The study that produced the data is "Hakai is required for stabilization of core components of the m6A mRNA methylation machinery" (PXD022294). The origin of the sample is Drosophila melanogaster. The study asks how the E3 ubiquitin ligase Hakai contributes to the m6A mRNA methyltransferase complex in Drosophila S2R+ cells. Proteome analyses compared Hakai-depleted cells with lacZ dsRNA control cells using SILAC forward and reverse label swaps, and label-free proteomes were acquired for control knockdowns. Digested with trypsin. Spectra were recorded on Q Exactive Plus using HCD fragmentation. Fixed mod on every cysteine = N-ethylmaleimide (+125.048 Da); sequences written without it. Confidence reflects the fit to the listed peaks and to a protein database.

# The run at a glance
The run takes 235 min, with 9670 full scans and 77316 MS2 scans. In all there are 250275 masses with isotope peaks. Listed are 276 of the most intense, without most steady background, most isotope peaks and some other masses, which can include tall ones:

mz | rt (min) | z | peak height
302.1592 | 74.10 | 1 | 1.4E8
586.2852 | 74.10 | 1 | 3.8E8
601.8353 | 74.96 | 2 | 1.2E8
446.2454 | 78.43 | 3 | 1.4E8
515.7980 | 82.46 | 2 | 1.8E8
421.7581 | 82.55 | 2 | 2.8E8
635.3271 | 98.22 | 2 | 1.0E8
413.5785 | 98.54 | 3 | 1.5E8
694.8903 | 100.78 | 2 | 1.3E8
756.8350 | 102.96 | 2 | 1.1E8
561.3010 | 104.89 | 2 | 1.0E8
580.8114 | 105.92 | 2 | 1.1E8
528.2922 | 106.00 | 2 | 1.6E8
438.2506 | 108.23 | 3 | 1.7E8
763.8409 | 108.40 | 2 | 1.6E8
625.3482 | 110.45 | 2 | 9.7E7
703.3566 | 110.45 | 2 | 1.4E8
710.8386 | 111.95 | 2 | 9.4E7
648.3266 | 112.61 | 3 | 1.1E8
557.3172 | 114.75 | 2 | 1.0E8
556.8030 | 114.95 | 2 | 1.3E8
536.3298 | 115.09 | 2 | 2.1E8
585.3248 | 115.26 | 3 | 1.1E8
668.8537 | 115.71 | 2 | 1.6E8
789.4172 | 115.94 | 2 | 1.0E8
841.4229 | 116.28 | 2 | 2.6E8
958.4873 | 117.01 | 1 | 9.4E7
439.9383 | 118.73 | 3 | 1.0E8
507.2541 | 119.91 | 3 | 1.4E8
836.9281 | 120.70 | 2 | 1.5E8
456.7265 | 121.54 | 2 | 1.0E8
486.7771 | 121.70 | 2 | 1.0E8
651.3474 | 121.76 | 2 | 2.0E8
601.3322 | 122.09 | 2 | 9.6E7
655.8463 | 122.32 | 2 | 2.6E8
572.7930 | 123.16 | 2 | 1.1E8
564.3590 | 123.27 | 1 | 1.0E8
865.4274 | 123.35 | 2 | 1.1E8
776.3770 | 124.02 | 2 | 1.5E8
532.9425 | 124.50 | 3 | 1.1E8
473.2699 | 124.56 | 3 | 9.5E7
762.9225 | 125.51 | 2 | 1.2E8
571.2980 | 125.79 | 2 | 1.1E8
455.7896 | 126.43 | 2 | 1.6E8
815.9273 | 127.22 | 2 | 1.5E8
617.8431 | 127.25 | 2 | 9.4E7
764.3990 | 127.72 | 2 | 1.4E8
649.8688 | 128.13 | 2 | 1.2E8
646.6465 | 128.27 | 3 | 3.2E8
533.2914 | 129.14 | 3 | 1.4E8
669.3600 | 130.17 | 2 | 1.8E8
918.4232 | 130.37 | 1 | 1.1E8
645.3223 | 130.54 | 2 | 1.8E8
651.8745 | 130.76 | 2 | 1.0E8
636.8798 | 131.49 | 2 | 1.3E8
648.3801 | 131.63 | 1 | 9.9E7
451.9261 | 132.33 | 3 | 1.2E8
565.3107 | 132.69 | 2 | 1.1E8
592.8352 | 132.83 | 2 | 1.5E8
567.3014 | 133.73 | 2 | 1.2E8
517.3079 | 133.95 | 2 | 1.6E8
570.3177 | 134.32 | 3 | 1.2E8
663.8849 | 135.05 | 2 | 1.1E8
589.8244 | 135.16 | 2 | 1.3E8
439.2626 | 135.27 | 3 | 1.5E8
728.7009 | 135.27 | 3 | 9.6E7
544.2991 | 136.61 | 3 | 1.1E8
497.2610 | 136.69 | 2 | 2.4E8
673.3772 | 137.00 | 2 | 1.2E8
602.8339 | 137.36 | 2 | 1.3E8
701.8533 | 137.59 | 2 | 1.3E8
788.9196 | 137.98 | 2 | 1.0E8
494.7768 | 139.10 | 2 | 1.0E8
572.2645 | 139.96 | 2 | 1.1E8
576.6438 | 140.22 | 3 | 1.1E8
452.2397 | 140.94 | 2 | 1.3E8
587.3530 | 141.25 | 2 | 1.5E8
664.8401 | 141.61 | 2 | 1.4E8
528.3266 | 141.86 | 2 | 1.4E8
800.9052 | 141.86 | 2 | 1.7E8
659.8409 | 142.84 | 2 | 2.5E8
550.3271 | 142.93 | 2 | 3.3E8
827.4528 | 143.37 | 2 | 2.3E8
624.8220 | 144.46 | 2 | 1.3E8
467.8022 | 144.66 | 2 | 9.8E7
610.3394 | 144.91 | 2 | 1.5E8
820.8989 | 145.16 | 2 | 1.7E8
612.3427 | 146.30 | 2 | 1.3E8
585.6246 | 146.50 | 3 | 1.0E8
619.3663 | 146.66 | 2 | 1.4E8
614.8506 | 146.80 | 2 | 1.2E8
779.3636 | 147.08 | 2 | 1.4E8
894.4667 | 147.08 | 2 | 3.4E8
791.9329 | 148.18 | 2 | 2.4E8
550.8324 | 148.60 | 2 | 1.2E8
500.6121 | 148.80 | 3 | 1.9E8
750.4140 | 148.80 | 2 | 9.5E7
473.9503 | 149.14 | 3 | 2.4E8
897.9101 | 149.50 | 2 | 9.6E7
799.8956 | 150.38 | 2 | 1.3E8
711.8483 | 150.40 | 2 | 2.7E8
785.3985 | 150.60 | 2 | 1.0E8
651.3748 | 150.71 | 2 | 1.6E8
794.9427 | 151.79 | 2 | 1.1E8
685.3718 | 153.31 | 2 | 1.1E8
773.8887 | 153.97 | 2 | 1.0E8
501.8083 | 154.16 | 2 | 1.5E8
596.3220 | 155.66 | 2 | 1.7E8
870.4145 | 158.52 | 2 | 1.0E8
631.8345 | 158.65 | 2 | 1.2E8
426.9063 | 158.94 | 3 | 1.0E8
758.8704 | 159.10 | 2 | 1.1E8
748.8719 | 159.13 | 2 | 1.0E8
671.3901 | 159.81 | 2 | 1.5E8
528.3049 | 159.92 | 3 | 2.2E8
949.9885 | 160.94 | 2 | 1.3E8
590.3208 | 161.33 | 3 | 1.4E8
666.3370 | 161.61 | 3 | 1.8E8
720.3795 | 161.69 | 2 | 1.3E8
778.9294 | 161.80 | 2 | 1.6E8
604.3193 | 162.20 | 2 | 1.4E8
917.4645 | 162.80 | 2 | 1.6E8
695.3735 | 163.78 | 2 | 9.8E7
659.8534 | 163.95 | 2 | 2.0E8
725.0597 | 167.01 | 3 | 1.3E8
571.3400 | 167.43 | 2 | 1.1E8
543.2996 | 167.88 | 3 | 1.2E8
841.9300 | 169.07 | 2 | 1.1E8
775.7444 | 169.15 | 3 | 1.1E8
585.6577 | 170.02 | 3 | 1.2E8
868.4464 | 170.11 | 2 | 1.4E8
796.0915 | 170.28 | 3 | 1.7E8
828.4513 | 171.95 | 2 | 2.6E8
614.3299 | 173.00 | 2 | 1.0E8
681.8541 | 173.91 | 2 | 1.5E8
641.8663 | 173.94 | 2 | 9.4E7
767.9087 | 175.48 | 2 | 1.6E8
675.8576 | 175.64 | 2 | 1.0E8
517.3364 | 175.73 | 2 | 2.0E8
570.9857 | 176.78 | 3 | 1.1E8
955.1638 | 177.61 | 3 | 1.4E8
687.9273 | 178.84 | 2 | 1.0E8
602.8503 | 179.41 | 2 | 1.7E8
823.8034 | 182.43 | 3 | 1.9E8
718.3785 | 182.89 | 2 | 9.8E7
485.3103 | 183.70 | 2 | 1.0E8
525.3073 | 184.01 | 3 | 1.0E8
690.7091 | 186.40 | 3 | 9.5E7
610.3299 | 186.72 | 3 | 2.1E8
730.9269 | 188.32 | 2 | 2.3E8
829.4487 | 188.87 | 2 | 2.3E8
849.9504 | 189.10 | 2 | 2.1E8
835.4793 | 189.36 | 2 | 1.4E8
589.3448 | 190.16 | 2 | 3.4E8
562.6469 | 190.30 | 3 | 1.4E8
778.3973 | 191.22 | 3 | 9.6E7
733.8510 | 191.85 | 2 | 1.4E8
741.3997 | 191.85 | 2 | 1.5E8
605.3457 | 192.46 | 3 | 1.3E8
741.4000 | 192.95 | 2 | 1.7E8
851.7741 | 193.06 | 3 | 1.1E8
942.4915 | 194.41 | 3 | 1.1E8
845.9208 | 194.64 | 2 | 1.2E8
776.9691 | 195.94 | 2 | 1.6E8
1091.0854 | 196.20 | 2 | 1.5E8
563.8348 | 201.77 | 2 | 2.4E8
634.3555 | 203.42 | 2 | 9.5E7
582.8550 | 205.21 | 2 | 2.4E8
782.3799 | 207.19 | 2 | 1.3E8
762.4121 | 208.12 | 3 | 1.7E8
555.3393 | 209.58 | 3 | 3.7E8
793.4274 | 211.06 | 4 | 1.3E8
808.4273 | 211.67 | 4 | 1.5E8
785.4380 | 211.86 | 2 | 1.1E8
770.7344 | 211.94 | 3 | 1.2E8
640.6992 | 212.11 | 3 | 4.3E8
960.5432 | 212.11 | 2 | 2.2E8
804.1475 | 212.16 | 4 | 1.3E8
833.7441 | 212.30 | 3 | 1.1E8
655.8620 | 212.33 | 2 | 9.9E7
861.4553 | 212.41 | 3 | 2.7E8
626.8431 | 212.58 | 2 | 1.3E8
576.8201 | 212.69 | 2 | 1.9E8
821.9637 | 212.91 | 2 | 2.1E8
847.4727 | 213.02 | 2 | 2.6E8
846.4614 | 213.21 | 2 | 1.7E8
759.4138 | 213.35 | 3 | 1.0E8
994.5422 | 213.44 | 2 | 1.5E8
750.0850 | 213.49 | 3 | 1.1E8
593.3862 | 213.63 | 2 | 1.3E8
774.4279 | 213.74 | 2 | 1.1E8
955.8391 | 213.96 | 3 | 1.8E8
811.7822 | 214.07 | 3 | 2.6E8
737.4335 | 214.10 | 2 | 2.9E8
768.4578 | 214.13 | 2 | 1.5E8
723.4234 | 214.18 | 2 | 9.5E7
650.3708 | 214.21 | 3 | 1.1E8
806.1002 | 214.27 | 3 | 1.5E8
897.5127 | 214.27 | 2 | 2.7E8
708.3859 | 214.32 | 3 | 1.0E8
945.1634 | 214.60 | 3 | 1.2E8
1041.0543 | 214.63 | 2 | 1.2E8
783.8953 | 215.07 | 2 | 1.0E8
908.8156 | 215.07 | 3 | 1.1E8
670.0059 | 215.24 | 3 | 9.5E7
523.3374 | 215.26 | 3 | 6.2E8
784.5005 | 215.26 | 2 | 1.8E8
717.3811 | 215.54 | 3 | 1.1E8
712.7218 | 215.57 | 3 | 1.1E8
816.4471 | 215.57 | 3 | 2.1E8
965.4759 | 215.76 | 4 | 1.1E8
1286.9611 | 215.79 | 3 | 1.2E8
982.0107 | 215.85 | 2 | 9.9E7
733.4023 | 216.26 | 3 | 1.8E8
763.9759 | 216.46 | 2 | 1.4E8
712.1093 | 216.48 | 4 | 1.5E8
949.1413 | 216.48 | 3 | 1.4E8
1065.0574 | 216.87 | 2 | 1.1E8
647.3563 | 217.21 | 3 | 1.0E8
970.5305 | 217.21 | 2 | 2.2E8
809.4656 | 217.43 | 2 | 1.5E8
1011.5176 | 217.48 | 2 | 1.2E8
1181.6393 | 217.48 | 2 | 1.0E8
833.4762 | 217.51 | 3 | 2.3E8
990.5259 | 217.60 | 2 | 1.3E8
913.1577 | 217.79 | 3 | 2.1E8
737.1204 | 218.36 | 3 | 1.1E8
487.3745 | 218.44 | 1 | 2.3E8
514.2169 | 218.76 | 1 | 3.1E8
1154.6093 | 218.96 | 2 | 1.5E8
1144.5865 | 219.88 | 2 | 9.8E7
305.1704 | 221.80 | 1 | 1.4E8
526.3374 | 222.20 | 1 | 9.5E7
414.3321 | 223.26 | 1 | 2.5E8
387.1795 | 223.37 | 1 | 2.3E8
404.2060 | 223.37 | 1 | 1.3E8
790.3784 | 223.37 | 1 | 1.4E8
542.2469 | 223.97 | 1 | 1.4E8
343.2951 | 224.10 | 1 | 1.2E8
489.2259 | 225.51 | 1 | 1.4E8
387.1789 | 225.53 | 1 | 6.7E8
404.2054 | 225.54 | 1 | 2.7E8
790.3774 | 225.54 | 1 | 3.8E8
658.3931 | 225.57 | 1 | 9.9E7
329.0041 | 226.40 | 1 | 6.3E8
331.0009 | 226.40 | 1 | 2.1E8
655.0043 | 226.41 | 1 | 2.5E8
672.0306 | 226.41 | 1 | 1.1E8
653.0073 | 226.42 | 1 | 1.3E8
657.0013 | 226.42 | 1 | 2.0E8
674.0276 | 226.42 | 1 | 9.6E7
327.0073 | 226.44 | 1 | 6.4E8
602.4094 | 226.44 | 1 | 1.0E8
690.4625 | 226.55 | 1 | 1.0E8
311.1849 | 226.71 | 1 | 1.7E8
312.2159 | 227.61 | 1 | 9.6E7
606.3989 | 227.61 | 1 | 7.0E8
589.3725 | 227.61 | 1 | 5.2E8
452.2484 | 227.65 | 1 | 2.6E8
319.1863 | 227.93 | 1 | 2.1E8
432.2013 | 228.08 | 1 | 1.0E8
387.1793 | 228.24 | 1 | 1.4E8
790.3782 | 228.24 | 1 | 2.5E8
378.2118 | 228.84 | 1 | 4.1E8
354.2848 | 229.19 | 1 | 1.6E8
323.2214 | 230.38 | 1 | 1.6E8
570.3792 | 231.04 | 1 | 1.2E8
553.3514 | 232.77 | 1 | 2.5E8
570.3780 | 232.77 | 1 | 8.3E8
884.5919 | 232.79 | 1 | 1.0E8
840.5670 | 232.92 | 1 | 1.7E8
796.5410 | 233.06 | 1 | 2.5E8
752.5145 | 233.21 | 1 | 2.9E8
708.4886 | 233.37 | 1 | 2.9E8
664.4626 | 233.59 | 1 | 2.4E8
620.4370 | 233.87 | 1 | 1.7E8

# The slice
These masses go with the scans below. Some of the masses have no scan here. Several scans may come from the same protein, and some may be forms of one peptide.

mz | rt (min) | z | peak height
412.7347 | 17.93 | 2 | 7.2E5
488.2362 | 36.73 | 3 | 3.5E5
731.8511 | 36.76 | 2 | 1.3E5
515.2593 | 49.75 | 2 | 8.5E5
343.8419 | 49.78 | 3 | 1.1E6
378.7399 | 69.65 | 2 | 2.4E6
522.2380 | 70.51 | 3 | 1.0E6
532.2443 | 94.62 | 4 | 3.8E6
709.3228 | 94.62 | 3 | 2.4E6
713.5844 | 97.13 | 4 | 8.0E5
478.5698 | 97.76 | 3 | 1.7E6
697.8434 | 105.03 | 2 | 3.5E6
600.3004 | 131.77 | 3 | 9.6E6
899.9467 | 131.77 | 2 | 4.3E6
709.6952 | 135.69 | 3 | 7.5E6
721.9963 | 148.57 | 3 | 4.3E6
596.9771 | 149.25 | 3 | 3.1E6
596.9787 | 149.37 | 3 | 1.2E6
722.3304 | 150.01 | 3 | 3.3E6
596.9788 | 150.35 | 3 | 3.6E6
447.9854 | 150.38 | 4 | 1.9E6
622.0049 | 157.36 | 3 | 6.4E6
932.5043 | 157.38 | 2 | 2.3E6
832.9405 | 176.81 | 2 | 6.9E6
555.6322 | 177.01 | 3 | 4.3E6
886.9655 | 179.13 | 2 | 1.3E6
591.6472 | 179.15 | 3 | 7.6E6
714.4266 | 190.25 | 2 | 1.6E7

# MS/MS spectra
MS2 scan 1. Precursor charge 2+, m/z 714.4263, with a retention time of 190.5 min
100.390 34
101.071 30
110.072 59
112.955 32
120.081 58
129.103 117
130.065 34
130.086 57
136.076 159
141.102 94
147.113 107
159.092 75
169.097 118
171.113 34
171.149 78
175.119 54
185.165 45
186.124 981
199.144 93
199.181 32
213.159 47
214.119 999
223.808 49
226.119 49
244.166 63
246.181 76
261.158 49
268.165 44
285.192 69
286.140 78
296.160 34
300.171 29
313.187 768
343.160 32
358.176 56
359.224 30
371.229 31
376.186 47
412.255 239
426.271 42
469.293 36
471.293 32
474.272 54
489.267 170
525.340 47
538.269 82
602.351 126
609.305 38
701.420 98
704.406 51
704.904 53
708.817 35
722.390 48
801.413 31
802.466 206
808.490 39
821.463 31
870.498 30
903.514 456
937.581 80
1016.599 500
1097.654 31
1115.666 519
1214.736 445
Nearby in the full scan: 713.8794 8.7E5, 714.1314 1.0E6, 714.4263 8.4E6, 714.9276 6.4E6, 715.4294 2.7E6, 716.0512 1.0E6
Ions assigned:
129.103  y1-H2O
130.086  y1-NH3
147.113  y1
171.149  int(VV-CO)
185.165  int(VL-CO)
186.124  a2
199.144  int(VV)
213.159  int(VL)
214.119  b2
246.181  y2
285.192  a3
296.160  b3-NH3
313.187  b3
343.160  int(NEV)
412.255  b4
489.267  y4
525.340  b5
602.351  y5
701.420  y6
802.466  y7
808.490  b8-H2O
903.514  y8
1016.599  y9
1097.654  y10-H2O
1115.666  y10
1214.736  y11
Possible identities:
- NVVVLTTVLNEVK - 99%

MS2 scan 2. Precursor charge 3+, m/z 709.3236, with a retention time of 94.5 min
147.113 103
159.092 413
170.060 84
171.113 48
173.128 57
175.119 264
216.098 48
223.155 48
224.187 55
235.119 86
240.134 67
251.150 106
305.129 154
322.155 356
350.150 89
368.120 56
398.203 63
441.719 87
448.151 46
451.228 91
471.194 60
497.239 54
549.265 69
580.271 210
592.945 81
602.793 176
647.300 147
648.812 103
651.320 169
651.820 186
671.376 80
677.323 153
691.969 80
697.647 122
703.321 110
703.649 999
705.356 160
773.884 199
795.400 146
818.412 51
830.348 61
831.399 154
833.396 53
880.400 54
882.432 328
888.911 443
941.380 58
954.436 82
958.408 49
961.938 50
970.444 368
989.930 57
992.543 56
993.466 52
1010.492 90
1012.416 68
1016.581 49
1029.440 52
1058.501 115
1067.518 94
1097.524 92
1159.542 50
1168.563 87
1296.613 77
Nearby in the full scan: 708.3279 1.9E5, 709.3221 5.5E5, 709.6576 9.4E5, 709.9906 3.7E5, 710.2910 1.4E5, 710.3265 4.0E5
Ions assigned:
159.092  immonium W
175.119  y1
216.098  int(SQ)
223.155  int(HL-CO)
251.150  int(HL)
322.155  a2
350.150  b2
368.120  int(DDH)
398.203  y6²⁺
441.719  y7²⁺
451.228  y3
471.194  b7-NH3²⁺
497.239  y8-NH3²⁺
549.265  y9²⁺
580.271  y4
592.945  y15³⁺
647.300  y16³⁺
648.812  y11²⁺
703.321  prec-H2O³⁺
703.649  prec-NH3³⁺
705.356  y12²⁺
773.884  y13²⁺
795.400  y6
830.348  b6
831.399  y14²⁺
880.400  y15-NH3²⁺
882.432  y7
888.911  y15²⁺
941.380  b7-NH3
958.408  b7
961.938  y16-NH3²⁺
970.444  y16²⁺
993.466  y8-NH3
1010.492  y8
1012.416  b8-NH3
1029.440  b8
1097.524  y9
1168.563  y10
1296.613  y11
Possible identities:
- WYDDHLQASQSSKEFER - 99%

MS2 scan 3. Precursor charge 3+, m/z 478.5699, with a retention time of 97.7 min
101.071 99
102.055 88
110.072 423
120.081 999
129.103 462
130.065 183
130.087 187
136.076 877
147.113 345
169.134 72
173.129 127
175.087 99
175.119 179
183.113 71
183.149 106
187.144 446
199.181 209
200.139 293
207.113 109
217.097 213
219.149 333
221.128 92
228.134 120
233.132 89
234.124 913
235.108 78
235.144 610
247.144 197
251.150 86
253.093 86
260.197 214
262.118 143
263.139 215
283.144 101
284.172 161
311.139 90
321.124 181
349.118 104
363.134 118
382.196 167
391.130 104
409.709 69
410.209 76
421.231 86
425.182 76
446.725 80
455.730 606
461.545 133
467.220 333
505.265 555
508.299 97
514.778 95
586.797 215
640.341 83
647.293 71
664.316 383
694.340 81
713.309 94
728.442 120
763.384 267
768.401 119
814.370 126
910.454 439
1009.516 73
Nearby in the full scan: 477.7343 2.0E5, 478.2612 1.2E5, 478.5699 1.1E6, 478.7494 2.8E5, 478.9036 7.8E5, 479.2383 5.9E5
Ions assigned:
102.055  immonium E
110.072  immonium H
120.081  immonium F
129.103  y1-H2O
130.087  y1-NH3
136.076  immonium Y
147.113  y1
219.149  int(VF-CO)
234.124  a2
235.144  int(YV-CO)
247.144  int(VF)
262.118  b2
263.139  int(YV)
283.144  int(FY-CO)
284.172  y2
311.139  int(FY)
382.196  y6²⁺
410.209  int(FYV)
421.231  y3
425.182  b3
446.725  y7-H2O²⁺
455.730  y7²⁺
505.265  y8²⁺
586.797  y9²⁺
647.293  y5-NH3
664.316  y5
763.384  y6
910.454  y7
1009.516  y8
Possible identities:
- NFYVFVNEHHK - 99%

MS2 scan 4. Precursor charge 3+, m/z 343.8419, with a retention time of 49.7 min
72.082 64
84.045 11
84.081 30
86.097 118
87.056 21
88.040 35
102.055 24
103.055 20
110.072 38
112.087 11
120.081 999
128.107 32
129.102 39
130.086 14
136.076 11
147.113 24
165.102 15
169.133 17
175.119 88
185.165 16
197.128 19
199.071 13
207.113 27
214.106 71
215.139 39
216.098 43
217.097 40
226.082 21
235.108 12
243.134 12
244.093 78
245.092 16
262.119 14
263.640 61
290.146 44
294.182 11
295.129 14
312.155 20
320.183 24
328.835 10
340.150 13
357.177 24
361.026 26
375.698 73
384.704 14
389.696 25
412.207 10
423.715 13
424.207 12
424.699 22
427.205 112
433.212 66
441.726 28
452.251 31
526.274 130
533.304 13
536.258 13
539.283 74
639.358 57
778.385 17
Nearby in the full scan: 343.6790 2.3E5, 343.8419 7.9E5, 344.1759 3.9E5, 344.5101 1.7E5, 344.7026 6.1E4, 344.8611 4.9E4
Ions assigned:
72.082  immonium V
84.045  immonium E-H2O
86.097  immonium L/I
87.056  immonium N
88.040  immonium D
102.055  immonium E
110.072  immonium H
112.087  immonium R-NH3
120.081  immonium F
175.119  y1
214.106  y3²⁺
215.139  int(EI-CO)
216.098  int(NE-CO)
226.082  int(NE-H2O)
243.134  int(EI)
244.093  int(NE)
245.092  b2-NH3
262.119  b2
263.640  y4²⁺
290.146  y2
320.183  y5²⁺
357.177  int(NEI)
375.698  y6-H2O²⁺
384.704  y6²⁺
427.205  y3
433.212  y7-NH3²⁺
441.726  y7²⁺
526.274  y4
639.358  y5
Possible identities:
- FNEIVHDR - 99%

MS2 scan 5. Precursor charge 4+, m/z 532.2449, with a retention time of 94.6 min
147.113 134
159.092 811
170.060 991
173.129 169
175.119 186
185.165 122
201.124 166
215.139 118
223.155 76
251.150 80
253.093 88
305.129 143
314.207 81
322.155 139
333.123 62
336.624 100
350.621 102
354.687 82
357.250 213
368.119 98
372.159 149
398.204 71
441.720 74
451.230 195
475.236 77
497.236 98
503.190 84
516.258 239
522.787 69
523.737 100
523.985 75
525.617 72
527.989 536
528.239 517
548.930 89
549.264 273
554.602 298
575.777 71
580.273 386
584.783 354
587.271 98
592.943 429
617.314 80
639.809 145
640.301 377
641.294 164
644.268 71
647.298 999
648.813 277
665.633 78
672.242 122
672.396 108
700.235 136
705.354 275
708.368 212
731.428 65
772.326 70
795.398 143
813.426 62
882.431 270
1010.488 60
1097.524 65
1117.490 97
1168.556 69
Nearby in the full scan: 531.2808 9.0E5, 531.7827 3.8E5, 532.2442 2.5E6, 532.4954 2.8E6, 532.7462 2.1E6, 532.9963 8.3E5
The same neutral mass as scan 2, in a different charge state and at about the same time. Recurring here: that scan's y8, y9, y9²⁺, y10, y11²⁺, y12²⁺, y15³⁺ and y16³⁺.
Ions assigned:
159.092  immonium W
175.119  y1
223.155  int(HL-CO)
251.150  int(HL)
253.093  int(DH)
322.155  a2
354.687  y5²⁺
368.119  int(DDH)
398.204  y6²⁺
441.720  y7²⁺
451.230  y3
497.236  y8-NH3²⁺
516.258  y13³⁺
527.989  prec-NH3⁴⁺
528.239  prec-NH3⁴⁺ M+1
549.264  y9²⁺
554.602  y14³⁺
575.777  y10-H2O²⁺
580.273  y4
584.783  y10²⁺
592.943  y15³⁺
639.809  y11-H2O²⁺
640.301  y11-NH3²⁺
647.298  y16³⁺
648.813  y11²⁺
705.354  y12²⁺
708.368  y5
795.398  y6
882.431  y7
1010.488  y8
1097.524  y9
1168.556  y10
Possible identities:
- WYDDHLQASQSSKEFER - 99%

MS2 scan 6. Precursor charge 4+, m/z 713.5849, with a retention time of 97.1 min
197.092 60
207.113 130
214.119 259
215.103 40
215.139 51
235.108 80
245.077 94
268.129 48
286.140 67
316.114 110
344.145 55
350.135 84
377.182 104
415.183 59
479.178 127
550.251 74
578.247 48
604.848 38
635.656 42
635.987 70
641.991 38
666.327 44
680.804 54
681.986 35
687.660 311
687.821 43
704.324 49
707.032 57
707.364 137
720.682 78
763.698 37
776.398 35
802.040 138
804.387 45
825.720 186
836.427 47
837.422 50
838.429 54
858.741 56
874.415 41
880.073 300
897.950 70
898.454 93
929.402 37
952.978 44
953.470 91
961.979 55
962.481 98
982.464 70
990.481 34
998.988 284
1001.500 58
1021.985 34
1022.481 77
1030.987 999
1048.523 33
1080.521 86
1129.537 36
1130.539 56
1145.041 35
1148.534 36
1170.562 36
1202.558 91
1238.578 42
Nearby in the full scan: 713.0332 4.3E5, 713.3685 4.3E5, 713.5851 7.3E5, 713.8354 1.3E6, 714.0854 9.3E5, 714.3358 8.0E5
Ions assigned:
197.092  b2-NH3
207.113  int(YA-CO)
214.119  b2
235.108  int(YA)
245.077  int(DE)
316.114  int(ADE)
344.145  int(DEV)
350.135  int(YAD)
377.182  b3
415.183  int(ADEV)
479.178  int(YADE)
687.660  y17³⁺
687.821  y11-NH3²⁺
720.682  y18³⁺
763.698  y19³⁺
802.040  y20³⁺
825.720  y21³⁺
874.415  y14²⁺
880.073  y22³⁺
982.464  y16²⁺
998.988  y17-CH4SO²⁺
1021.985  y17-H2O²⁺
1022.481  y17-NH3²⁺
1030.987  y17²⁺
1048.523  y18-CH4SO²⁺
1080.521  y18²⁺
1145.041  y19²⁺
1148.534  y9
1170.562  y20-CH4SO²⁺
1202.558  y20²⁺
Possible identities:
- NVYADEVPSEERAKDENEM(+15.99)LNQVR - 90%

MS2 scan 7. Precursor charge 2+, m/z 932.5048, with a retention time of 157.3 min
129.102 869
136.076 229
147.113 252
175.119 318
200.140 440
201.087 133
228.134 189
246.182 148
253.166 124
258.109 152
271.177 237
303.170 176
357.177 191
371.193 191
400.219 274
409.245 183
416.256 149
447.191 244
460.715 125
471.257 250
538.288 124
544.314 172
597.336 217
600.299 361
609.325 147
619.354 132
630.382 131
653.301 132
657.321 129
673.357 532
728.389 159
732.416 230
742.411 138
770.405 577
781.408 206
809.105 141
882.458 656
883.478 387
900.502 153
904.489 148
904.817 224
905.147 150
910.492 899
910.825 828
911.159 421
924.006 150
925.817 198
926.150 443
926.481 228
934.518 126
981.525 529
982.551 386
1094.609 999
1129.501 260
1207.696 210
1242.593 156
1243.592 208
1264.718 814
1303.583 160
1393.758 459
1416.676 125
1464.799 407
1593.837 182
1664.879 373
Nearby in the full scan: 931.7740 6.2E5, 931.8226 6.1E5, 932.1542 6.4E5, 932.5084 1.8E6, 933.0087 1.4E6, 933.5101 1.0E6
Ions assigned:
129.102  y1-H2O
136.076  immonium Y
147.113  y1
200.140  b2
201.087  int(AE)
246.182  y2
253.166  b3-H2O
258.109  int(AEG)
271.177  b3
371.193  int(AEGI)
400.219  b4
409.245  y3
471.257  b5
538.288  y4
600.299  b6
609.325  y5
657.321  b7
728.389  b15²⁺
742.411  a8
770.405  b8
781.408  y7
882.458  y8
981.525  y9
982.551  b10
1094.609  y10
1207.696  y11
1264.718  y12
1393.758  y13
1464.799  y14
1593.837  y15
1664.879  y16
Possible identities:
- AKAEAEGILVTTAAEYVK - 99%

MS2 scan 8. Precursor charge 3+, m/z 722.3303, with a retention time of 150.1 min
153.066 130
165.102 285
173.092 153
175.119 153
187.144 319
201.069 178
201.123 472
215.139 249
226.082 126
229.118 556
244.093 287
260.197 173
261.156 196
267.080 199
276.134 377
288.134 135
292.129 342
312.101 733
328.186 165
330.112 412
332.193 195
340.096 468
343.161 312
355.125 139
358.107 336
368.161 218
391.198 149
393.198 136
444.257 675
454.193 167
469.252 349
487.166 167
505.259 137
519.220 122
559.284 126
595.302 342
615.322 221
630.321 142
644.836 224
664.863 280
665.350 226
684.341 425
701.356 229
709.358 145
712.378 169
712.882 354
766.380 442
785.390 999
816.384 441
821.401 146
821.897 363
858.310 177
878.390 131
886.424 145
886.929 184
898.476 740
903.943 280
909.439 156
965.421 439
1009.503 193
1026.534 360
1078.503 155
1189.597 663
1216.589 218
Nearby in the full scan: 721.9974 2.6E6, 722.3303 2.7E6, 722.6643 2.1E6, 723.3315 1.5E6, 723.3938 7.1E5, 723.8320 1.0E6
Ions assigned:
187.144  int(LT-CO)
201.123  int(EV-CO)
215.139  int(LT)
226.082  int(NE-H2O)
229.118  int(EV)
244.093  int(NE)
261.156  y2
276.134  int(FQ)
292.129  int(YQ)
330.112  a2
332.193  y3
340.096  b2-H2O
343.161  int(NEV)
358.107  b2
391.198  int(VYQ)
393.198  y7²⁺
469.252  y4
487.166  b3-H2O
505.259  y9-NH3²⁺
519.220  int(FQNE)
595.302  y10²⁺
644.836  y11²⁺
684.341  y6
709.358  y12²⁺
766.380  y13²⁺
785.390  y7
821.401  y14-H2O²⁺
821.897  y14-NH3²⁺
858.310  b6-H2O
898.476  y8
903.943  y15²⁺
1009.503  y9-NH3
1026.534  y9
1189.597  y10
Possible identities:
- ECFQNEVYQLTSQHANK with an M+1 precursor - 99%

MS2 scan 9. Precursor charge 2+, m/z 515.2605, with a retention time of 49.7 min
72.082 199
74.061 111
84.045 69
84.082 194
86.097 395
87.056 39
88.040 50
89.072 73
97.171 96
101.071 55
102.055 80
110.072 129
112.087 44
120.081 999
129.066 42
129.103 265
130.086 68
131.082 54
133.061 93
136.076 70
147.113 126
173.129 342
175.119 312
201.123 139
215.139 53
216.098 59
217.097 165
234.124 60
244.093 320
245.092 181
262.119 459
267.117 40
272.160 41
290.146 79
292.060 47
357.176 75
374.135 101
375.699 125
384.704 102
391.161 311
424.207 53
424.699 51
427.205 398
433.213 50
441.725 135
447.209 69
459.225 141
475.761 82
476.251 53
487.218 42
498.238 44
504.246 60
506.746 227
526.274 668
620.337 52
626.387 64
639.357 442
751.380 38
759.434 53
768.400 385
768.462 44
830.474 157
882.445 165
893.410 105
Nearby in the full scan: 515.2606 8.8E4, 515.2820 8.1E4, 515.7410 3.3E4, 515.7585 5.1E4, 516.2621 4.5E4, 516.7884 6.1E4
Same neutral mass as scan 4, in a different charge state and at about the same time. Recurring here: that scan's b2, y1, y2, y3, y4, y5, y6²⁺ and y7²⁺.
Ions assigned:
72.082  immonium V
84.045  immonium E-H2O
86.097  immonium L/I
87.056  immonium N
88.040  immonium D
102.055  immonium E
110.072  immonium H
112.087  immonium R-NH3
120.081  immonium F
175.119  y1
216.098  int(NE-CO)
234.124  a2
244.093  int(NE)
245.092  b2-NH3
262.119  b2
290.146  y2
357.176  int(NEI)
374.135  b3-NH3
375.699  y6-H2O²⁺
384.704  y6²⁺
391.161  b3
427.205  y3
433.213  y7-NH3²⁺
441.725  y7²⁺
476.251  a4
487.218  b4-NH3
504.246  b4
506.746  prec-NH3²⁺
526.274  y4
639.357  y5
751.380  y6-NH3
768.400  y6
882.445  y7
Possible identities:
- FNEIVHDR - 99%

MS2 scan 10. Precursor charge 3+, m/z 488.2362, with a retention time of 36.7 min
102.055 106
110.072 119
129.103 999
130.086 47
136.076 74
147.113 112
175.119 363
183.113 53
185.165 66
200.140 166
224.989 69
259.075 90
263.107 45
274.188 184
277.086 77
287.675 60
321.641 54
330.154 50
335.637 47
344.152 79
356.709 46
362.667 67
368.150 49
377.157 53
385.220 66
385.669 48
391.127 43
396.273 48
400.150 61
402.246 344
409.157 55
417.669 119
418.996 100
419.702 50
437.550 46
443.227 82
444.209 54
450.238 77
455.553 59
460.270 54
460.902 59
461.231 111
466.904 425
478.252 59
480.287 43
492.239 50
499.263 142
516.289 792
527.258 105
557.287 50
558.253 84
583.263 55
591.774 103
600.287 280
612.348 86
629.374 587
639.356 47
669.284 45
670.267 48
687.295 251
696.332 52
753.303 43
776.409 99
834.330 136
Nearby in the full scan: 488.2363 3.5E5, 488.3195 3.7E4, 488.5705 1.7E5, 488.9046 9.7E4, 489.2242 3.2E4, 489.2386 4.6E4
Ions assigned:
102.055  immonium E
175.119  y1
183.113  b2-NH3
200.140  b2
259.075  int(EM(+15.99)-H2O)
274.188  y2
277.086  int(EM(+15.99))
335.637  b6-NH3²⁺
344.152  b6²⁺
385.220  y3-NH3
391.127  int(NEM(+15.99))
402.246  y3
409.157  b7-NH3²⁺
417.669  b7²⁺
444.209  b4
466.904  prec-CH4SO³⁺
499.263  y4-NH3
516.289  y4
558.253  b5
612.348  y5-NH3
629.374  y5
669.284  b6-H2O
670.267  b6-NH3
687.295  b6
696.332  y11²⁺
776.409  y6
834.330  b7
Possible identities:
- AKDENEM(+15.99)LNQVR - 99%

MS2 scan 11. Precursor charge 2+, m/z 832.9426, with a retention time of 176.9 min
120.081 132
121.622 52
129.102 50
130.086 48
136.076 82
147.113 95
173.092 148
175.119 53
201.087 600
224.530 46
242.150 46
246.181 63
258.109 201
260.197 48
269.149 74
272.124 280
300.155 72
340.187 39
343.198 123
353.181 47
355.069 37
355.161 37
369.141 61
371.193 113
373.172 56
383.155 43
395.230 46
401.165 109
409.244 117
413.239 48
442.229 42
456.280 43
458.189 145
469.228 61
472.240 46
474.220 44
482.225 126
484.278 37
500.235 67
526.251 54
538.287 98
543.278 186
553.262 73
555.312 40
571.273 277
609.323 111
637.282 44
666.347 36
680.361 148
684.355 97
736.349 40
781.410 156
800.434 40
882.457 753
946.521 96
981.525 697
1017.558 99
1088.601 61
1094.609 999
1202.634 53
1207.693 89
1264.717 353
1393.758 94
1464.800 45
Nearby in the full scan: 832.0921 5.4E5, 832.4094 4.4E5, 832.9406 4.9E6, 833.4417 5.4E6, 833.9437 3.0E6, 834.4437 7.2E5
Against scan 7, this peptide measures about 199.12 Da lighter. The peaks in common include scan 7's y7, y8, y9, y10, y11, y12, y13 and y14. Moved by the same mass: that scan's b6 to 401.165 (b4 here), b7 to 458.189 (b5 here), b8 to 571.273 (b6 here).
Ions assigned:
129.102  y1-H2O
130.086  y1-NH3
136.076  immonium Y
147.113  y1
173.092  a2
201.087  b2
246.181  y2
258.109  int(AEG)
272.124  b3
300.155  int(EGI)
371.193  int(AEGI)
373.172  a4
383.155  b4-H2O
401.165  b4
409.244  y3
413.239  int(EGIL)
458.189  b5
538.287  y4
543.278  a6
553.262  b6-H2O
571.273  b6
609.323  y5
666.347  b7-H2O
680.361  y6
684.355  b7
781.410  y7
882.457  y8
981.525  y9
1094.609  y10
1207.693  y11
1264.717  y12
1393.758  y13
1464.800  y14
Possible identities:
- AEAEGILVTTAAEYVK - 99%

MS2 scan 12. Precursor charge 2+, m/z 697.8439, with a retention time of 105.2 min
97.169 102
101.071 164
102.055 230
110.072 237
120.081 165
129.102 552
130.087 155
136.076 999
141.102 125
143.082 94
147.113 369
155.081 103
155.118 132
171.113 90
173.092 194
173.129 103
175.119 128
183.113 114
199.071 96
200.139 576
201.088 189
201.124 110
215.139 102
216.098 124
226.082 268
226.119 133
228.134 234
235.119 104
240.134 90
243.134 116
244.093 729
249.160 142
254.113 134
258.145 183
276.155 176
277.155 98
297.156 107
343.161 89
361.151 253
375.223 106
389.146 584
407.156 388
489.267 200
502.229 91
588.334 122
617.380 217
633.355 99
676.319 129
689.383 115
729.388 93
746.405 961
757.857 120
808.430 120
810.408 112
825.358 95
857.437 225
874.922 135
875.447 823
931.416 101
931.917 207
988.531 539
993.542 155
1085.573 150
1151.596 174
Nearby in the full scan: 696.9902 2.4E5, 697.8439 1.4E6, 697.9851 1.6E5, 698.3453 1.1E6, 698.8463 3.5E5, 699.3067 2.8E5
Ions assigned:
102.055  a1
129.102  y1-H2O
130.087  y1-NH3
136.076  immonium Y
147.113  y1
173.129  int(TV-CO)
183.113  int(TV-H2O)
201.124  int(TV)
215.139  int(LE-CO)
216.098  a2
226.082  b2-H2O
243.134  int(LE)
244.093  b2
249.160  int(YL-CO)
258.145  y2-H2O
276.155  y2
277.155  int(YL)
343.161  int(NVE)
375.223  y3
389.146  b3-H2O
407.156  b3
489.267  y4
502.229  b4-H2O
588.334  y5
689.383  y6
746.405  y7
857.437  y8-H2O
875.447  y8
988.531  y9
1151.596  y10
Possible identities:
- ENYLEGTVNVEK - 99%

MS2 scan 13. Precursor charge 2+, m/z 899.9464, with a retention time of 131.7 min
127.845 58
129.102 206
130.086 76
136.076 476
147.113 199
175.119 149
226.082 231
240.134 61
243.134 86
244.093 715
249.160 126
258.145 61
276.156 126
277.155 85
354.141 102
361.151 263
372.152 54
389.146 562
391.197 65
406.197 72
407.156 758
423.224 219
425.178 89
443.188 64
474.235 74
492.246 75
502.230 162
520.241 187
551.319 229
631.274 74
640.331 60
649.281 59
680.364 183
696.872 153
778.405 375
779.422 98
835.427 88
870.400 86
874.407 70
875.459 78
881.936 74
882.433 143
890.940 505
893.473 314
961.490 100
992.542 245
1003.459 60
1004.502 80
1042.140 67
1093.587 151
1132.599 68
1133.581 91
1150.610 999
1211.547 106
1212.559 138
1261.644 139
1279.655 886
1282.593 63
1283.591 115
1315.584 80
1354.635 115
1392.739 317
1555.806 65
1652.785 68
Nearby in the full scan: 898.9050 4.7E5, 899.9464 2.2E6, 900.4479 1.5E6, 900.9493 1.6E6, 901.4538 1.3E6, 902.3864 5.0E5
Against scan 12, the neutral mass is about 404.21 Da heavier. Shared peaks include that scan's b2, b3, y1 and y2. Moved by the same mass: that scan's y4 to 893.473 (y7 here), y5 to 992.542 (y8 here), y6 to 1093.587 (y9 here), y7 to 1150.610 (y10 here), y8 to 1279.655 (y11 here).
Ions assigned:
129.102  y1-H2O
130.086  y1-NH3
136.076  immonium Y
147.113  y1
226.082  b2-H2O
243.134  int(LE)
244.093  b2
249.160  int(YL-CO)
258.145  y2-H2O
276.156  y2
277.155  int(YL)
389.146  b3-H2O
391.197  int(NYL)
406.197  y3-NH3
407.156  b3
423.224  y3
492.246  a4
502.230  b4-H2O
520.241  b4
551.319  y4
631.274  b5-H2O
640.331  y11²⁺
649.281  b5
680.364  y5
696.872  y12²⁺
778.405  y13²⁺
835.427  y14²⁺
875.459  y7-H2O
890.940  prec-H2O²⁺
893.473  y7
992.542  y8
1093.587  y9
1132.599  y10-H2O
1133.581  y10-NH3
1150.610  y10
1261.644  y11-H2O
1279.655  y11
1392.739  y12
1555.806  y13
1652.785  b14
Possible identities:
- ENYLEGTVNVEKFEK - 99%

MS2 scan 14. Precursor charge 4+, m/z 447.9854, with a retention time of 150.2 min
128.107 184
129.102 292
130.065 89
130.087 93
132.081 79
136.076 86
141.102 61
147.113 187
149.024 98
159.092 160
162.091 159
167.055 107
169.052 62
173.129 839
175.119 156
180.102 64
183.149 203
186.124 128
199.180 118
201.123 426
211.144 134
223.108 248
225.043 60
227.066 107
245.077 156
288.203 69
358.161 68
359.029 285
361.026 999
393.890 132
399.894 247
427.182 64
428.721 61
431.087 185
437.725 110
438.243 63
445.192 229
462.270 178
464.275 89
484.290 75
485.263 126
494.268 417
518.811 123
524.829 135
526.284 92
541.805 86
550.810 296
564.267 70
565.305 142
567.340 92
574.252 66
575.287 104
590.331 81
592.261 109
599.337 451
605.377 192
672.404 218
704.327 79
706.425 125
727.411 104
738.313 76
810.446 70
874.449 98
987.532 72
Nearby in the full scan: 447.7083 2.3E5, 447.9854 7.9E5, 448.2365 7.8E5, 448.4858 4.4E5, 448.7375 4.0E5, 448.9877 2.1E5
Ions assigned:
129.102  y1-H2O
130.087  y1-NH3
147.113  y1
173.129  a2
183.149  int(PL-CO)
201.123  b2
211.144  int(PL)
227.066  int(ED-H2O)
245.077  int(ED)
358.161  int(LED)
399.894  y10³⁺
427.182  b4-H2O
428.721  y7-H2O²⁺
437.725  y7²⁺
445.192  b4
462.270  y8-CH4SO²⁺
484.290  y4
485.263  y8-H2O²⁺
494.268  y8²⁺
518.811  y9-CH4SO²⁺
541.805  y9-H2O²⁺
550.810  y9²⁺
564.267  a5
567.340  y10-CH4SO²⁺
574.252  b5-H2O
590.331  y10-H2O²⁺
592.261  b5
599.337  y10²⁺
727.411  y6
810.446  y7-CH4SO
874.449  y7
987.532  y8
Possible identities:
- SLEDFPLLM(+15.99)DKLSHK - 99%

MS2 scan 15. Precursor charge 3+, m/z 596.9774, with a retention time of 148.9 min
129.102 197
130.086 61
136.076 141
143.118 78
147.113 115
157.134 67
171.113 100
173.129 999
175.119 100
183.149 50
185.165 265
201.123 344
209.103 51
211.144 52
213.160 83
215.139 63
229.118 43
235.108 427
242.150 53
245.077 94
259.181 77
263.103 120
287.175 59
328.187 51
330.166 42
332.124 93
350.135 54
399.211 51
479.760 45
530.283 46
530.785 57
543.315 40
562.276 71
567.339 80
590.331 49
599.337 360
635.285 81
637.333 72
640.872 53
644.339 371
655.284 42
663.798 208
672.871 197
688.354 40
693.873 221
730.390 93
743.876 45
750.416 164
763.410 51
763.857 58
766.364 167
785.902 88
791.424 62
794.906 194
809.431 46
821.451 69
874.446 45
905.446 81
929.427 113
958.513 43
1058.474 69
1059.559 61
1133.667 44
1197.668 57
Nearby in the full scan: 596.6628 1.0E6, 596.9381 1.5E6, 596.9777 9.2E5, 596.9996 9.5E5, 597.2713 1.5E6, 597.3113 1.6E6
Same neutral mass as scan 14, at another charge. Shared peaks include scan 14's b2, y1, y7 and y10²⁺.
Ions assigned:
129.102  y1-H2O
130.086  y1-NH3
147.113  y1
173.129  a2
201.123  b2
330.166  b3
567.339  y10-CH4SO²⁺
590.331  y10-H2O²⁺
599.337  y10²⁺
640.872  y11-CH4SO²⁺
672.871  y11²⁺
730.390  y12²⁺
785.902  y13-H2O²⁺
794.906  y13²⁺
874.446  y7
1133.667  y10-CH4SO
1197.668  y10
Possible identities:
- SLEDFPLLM(+15.99)DKLSHK - 90%
Likely interfering peptide: DFSLGPNEYGFYSHR [z=3] - y1 175.119, b2 263.103, b3 350.135, y3 399.211, y4 562.276, y6 766.364, y7 929.427, y8 1058.474

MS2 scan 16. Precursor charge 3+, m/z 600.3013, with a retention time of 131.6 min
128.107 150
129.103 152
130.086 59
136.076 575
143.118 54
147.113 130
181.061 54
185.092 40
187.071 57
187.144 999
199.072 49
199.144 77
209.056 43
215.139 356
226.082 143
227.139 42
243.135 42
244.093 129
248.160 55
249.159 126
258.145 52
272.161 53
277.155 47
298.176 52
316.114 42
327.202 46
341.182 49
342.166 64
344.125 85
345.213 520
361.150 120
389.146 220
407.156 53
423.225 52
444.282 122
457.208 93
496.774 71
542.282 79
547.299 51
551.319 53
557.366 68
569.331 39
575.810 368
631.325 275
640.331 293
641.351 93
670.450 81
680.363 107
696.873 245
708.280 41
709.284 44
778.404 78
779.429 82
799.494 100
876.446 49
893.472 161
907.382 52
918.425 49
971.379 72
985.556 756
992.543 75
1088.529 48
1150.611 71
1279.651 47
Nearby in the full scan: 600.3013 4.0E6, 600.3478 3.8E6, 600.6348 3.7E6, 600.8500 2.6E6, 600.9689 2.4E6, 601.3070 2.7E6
The same neutral mass as scan 13, in a different charge state and at about the same time. Shared peaks include scan 13's y5, y7, y8, y10, y11, y11²⁺, y12²⁺ and y13²⁺.
Ions assigned:
129.103  y1-H2O
130.086  y1-NH3
136.076  immonium Y
147.113  y1
187.071  int(EG)
215.139  int(LE-CO)
226.082  b2-H2O
243.135  int(LE)
244.093  b2
249.159  int(YL-CO)
258.145  y2-H2O
277.155  int(YL)
389.146  b3-H2O
407.156  b3
423.225  y3
496.774  y8²⁺
547.299  y9²⁺
551.319  y4
575.810  y10²⁺
631.325  y11-H2O²⁺
640.331  y11²⁺
680.363  y5
696.873  y12²⁺
778.404  y13²⁺
779.429  y6
876.446  y7-NH3
893.472  y7
992.543  y8
1150.611  y10
1279.651  y11
Possible identities:
- ENYLEGTVNVEKFEK - 99%

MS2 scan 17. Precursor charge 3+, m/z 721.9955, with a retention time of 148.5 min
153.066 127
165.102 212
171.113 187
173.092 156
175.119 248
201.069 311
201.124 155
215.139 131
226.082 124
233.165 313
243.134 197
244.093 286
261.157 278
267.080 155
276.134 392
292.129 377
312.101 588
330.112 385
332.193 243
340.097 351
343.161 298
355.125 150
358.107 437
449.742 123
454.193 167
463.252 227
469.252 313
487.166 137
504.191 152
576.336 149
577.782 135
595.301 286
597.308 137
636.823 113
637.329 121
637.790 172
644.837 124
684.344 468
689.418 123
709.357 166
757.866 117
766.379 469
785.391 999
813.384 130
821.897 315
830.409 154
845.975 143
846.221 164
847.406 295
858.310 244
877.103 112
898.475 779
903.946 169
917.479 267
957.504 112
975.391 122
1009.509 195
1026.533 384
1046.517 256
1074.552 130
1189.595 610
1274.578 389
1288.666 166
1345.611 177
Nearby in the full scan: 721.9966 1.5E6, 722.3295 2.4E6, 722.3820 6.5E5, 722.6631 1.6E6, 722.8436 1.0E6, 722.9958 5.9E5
Ions assigned:
215.139  int(LT)
226.082  int(NE-H2O)
244.093  int(NE)
261.157  y2
276.134  int(FQ)
292.129  int(YQ)
330.112  a2
332.193  y3
340.097  b2-H2O
343.161  int(NEV)
358.107  b2
449.742  y8²⁺
469.252  y4
487.166  b3-H2O
504.191  int(CFQ)
595.301  y10²⁺
597.308  y5
644.837  y11²⁺
684.344  y6
709.357  y12²⁺
757.866  y13-NH3²⁺
766.379  y13²⁺
785.391  y7
821.897  y14-NH3²⁺
830.409  y14²⁺
858.310  b6-H2O
898.475  y8
903.946  y15²⁺
975.391  b7
1009.509  y9-NH3
1026.533  y9
1189.595  y10
1288.666  y11
Possible identities:
- ECFQNEVYQLTSQHANK - 99%

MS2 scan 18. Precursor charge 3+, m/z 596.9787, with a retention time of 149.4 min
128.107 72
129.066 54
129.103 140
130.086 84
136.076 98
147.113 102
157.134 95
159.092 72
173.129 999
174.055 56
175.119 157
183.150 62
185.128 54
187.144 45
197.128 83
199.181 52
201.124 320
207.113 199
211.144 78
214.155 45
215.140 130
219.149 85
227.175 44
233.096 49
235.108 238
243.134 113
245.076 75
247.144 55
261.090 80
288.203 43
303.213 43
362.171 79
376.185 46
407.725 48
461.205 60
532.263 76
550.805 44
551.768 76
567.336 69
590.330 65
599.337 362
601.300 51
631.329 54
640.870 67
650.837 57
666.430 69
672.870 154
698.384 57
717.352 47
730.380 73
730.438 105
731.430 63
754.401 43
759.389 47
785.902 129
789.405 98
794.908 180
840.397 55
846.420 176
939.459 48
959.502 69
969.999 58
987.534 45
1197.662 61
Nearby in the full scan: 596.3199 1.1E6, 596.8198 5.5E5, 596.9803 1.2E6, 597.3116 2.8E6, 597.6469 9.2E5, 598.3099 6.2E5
Same neutral mass as scan 14, at another charge. The peaks in common include that scan's b2, y1, y8, y9²⁺ and y10²⁺.
Ions assigned:
129.103  y1-H2O
130.086  y1-NH3
147.113  y1
173.129  a2
201.124  b2
550.805  y9²⁺
567.336  y10-CH4SO²⁺
590.330  y10-H2O²⁺
599.337  y10²⁺
640.870  y11-CH4SO²⁺
672.870  y11²⁺
698.384  y12-CH4SO²⁺
730.380  y12²⁺
785.902  y13-H2O²⁺
794.908  y13²⁺
987.534  y8
1197.662  y10
Possible identities:
- SLEDFPLLM(+15.99)DKLSHK - 99%

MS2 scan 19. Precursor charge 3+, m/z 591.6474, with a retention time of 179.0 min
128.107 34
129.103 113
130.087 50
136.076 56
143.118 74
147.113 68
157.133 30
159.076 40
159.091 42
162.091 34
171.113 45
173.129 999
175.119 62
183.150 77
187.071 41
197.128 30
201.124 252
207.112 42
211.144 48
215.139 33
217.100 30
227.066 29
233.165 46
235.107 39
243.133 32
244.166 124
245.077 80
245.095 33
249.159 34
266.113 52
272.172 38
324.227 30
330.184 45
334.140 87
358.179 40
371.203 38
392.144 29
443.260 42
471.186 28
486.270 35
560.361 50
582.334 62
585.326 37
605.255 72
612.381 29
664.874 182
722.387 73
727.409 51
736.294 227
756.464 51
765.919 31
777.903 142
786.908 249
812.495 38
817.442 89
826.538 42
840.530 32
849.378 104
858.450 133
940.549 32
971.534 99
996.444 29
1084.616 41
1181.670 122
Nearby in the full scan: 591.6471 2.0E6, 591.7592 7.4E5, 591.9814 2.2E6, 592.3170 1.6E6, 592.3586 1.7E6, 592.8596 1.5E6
Against scan 15, this peptide measures about 15.99 Da lighter. Shared peaks include scan 15's b2 and y1. Shifted by that mass, divided by the ion's charge: scan 15's y7 to 858.450, y10 to 1181.670, y11²⁺ to 664.874, y12²⁺ to 722.387, y13²⁺ to 786.908.
Ions assigned:
129.103  y1-H2O
130.087  y1-NH3
147.113  y1
173.129  a2
183.150  int(PL-CO)
201.124  b2
211.144  int(PL)
215.139  int(LE-CO)
227.066  int(ED-H2O)
243.133  int(LE)
245.077  int(ED)
324.227  int(PLL)
371.203  y3
392.144  int(EDF)
486.270  y8²⁺
582.334  y10-H2O²⁺
612.381  y5
664.874  y11²⁺
722.387  y12²⁺
727.409  y6
777.903  y13-H2O²⁺
786.908  y13²⁺
858.450  y7
971.534  y8
1084.616  y9
1181.670  y10
Possible identities:
- SLEDFPLLMDKLSHK - 99%

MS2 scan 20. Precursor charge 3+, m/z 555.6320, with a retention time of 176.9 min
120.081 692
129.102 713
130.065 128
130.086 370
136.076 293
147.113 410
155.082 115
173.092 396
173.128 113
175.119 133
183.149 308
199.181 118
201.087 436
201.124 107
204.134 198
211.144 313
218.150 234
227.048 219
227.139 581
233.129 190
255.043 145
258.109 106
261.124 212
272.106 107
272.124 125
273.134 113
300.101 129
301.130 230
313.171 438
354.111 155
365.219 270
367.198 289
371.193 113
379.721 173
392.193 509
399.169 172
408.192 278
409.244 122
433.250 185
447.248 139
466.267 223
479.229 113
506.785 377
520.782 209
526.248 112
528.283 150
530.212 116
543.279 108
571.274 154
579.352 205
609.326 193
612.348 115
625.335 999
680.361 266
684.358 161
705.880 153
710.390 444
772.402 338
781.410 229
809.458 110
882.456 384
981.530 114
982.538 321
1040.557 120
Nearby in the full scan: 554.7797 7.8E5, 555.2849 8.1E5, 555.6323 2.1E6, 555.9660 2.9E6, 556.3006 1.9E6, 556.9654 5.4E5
Same neutral mass as scan 11, at another charge and at about the same time. The peaks in common include that scan's b7, y1, y3, y5, y6, y7, y8 and y9.
Ions assigned:
129.102  y1-H2O
130.086  y1-NH3
136.076  immonium Y
147.113  y1
173.092  a2
201.087  b2
258.109  int(AEG)
272.124  b3
371.193  int(AEGI)
409.244  y3
543.279  a6
571.274  b6
609.326  y5
680.361  y6
684.358  b7
781.410  y7
882.456  y8
981.530  y9
Possible identities:
- AEAEGILVTTAAEYVK - 99%

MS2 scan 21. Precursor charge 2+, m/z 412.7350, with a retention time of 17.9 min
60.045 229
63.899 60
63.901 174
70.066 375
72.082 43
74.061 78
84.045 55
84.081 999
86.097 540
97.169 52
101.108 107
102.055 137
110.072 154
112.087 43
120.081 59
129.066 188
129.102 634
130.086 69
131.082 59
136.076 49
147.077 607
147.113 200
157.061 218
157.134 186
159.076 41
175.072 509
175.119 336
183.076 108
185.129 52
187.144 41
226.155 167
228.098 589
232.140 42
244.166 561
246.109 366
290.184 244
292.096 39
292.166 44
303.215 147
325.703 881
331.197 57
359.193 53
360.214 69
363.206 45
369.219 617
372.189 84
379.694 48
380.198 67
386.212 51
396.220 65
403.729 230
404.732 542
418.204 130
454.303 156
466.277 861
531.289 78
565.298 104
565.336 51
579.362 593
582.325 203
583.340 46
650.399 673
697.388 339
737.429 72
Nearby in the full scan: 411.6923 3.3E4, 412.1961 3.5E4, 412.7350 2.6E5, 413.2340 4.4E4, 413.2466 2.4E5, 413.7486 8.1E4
Ions assigned:
60.045  a1
84.081  immonium K-NH3
86.097  immonium L/I
101.108  immonium K
112.087  immonium R-NH3
131.082  int(SA-CO)
136.076  immonium Y
147.077  a2
157.061  b2-H2O
157.134  int(AI-CO)
159.076  int(SA)
175.072  b2
175.119  y1
185.129  int(AI)
228.098  b3-H2O
246.109  b3
290.184  y4²⁺
292.166  int(YK)
303.215  y2
325.703  y5²⁺
331.197  a4
359.193  b4
360.214  y6-H2O²⁺
369.219  y6²⁺
403.729  prec-H2O²⁺
466.277  y3
579.362  y4
650.399  y5
737.429  y6
Possible identities:
- SSAIYKR - 99%

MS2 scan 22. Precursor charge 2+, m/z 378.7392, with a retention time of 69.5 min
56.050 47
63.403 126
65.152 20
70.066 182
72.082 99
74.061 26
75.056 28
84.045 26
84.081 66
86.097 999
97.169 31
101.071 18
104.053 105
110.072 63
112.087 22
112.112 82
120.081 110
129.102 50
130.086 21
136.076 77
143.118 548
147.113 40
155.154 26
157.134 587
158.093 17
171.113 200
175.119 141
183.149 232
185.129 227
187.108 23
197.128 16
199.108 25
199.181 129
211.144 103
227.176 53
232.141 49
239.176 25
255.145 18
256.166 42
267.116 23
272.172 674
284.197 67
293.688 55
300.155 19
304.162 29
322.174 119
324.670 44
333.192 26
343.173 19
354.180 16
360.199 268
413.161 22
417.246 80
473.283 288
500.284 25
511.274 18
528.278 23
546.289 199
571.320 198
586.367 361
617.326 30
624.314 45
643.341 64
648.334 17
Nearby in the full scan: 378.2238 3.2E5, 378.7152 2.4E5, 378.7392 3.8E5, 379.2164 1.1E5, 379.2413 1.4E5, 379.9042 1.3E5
Ions assigned:
84.045  immonium Q-NH3
86.097  immonium L/I
101.071  immonium Q
112.087  immonium R-NH3
143.118  a2
158.093  y1-NH3
171.113  b2
175.119  y1
199.181  int(IL-CO)
227.176  int(IL)
232.141  y2
284.197  b3
293.688  y5²⁺
343.173  y3-NH3
360.199  y3
473.283  y4
586.367  y5
Possible identities:
- GILIQGR - 80%

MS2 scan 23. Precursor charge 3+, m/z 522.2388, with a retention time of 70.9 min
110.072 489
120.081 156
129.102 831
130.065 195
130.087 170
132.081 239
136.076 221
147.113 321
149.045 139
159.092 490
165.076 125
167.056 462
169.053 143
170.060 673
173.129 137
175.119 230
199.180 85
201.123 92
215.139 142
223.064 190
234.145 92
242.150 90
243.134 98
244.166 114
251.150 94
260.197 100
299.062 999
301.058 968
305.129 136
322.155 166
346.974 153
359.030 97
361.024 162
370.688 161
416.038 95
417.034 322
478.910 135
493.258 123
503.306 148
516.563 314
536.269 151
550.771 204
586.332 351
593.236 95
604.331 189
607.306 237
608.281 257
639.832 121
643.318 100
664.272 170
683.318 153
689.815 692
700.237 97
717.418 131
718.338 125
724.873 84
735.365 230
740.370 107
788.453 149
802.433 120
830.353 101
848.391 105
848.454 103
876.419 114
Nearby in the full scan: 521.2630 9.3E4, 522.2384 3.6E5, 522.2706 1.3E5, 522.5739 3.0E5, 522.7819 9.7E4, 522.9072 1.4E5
Relative to scan 2, the neutral mass is about 561.25 Da lighter. The peaks in common include scan 2's b6. Shifted by that mass, divided by the ion's charge: that scan's y6 to 234.145 (y2 here), y9 to 536.269 (y5 here), y10 to 607.306 (y6 here), y11 to 735.365 (y7 here), y13²⁺ to 493.258 (y9²⁺ here).
Ions assigned:
110.072  immonium H
129.102  y1-H2O
130.087  y1-NH3
136.076  immonium Y
147.113  y1
159.092  immonium W
234.145  y2
322.155  a2
493.258  y9²⁺
516.563  prec-NH3³⁺
536.269  y5
550.771  y10²⁺
607.306  y6
608.281  y11²⁺
689.815  y12²⁺
718.338  y7-NH3
735.365  y7
830.353  b6
848.454  y8
Possible identities:
- WYDDHLQASQSSK - 99%

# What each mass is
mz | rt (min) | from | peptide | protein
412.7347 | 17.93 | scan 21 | SSAIYKR | Dis3-RA
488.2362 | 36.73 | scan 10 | AKDENEM(+15.99)LNQVR | Dis3-RA
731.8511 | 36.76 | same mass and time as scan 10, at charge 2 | AKDENEM(+15.99)LNQVR | Dis3-RA
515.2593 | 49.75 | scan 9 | FNEIVHDR | Dis3-RA
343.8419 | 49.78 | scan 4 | FNEIVHDR | Dis3-RA
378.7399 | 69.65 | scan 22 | GILIQGR (uncertain) | Dis3-RA, if the peptide is right
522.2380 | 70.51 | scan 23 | WYDDHLQASQSSK | Dis3-RA
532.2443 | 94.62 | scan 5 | WYDDHLQASQSSKEFER | Dis3-RA
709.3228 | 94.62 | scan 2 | WYDDHLQASQSSKEFER | Dis3-RA
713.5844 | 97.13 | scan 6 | NVYADEVPSEERAKDENEM(+15.99)LNQVR | Dis3-RA
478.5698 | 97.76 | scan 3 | NFYVFVNEHHK | Dis3-RA
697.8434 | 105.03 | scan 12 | ENYLEGTVNVEK | Dis3-RA
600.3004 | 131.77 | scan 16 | ENYLEGTVNVEKFEK | Dis3-RA
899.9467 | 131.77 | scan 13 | ENYLEGTVNVEKFEK | Dis3-RA
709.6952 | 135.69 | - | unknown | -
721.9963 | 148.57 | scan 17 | ECFQNEVYQLTSQHANK | Dis3-RA
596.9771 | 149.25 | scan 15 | SLEDFPLLM(+15.99)DKLSHK | Dis3-RA
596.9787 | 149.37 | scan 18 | SLEDFPLLM(+15.99)DKLSHK | Dis3-RA
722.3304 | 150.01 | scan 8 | ECFQNEVYQLTSQHANK with an M+1 precursor | Dis3-RA
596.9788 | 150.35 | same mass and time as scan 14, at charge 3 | SLEDFPLLM(+15.99)DKLSHK | Dis3-RA
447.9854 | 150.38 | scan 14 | SLEDFPLLM(+15.99)DKLSHK | Dis3-RA
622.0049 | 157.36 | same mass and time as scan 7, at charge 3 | AKAEAEGILVTTAAEYVK | Dis3-RA
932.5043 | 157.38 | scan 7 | AKAEAEGILVTTAAEYVK | Dis3-RA
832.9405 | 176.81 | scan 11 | AEAEGILVTTAAEYVK | Dis3-RA
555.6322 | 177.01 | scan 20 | AEAEGILVTTAAEYVK | Dis3-RA
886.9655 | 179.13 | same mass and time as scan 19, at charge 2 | SLEDFPLLMDKLSHK | Dis3-RA
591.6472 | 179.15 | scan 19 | SLEDFPLLMDKLSHK | Dis3-RA
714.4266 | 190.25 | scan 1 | NVVVLTTVLNEVK | Dis3-RA

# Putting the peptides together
- Scans 1, 2, 3, 4, 5, 6, 7, 8, 9, 10, 11, 12, 13, 14, 15, 16, 17, 18, 19, 20, 21 and 23: 14 peptides of Exosome complex exonuclease RRP44 (Dis3-RA, I1WYH0). These scans cover residues 61-77, 108-120, 123-137, 140-150, 176-192, 211-243, 283-297 and 338-361 of its 1005 residues. Scan 22 may belong here too.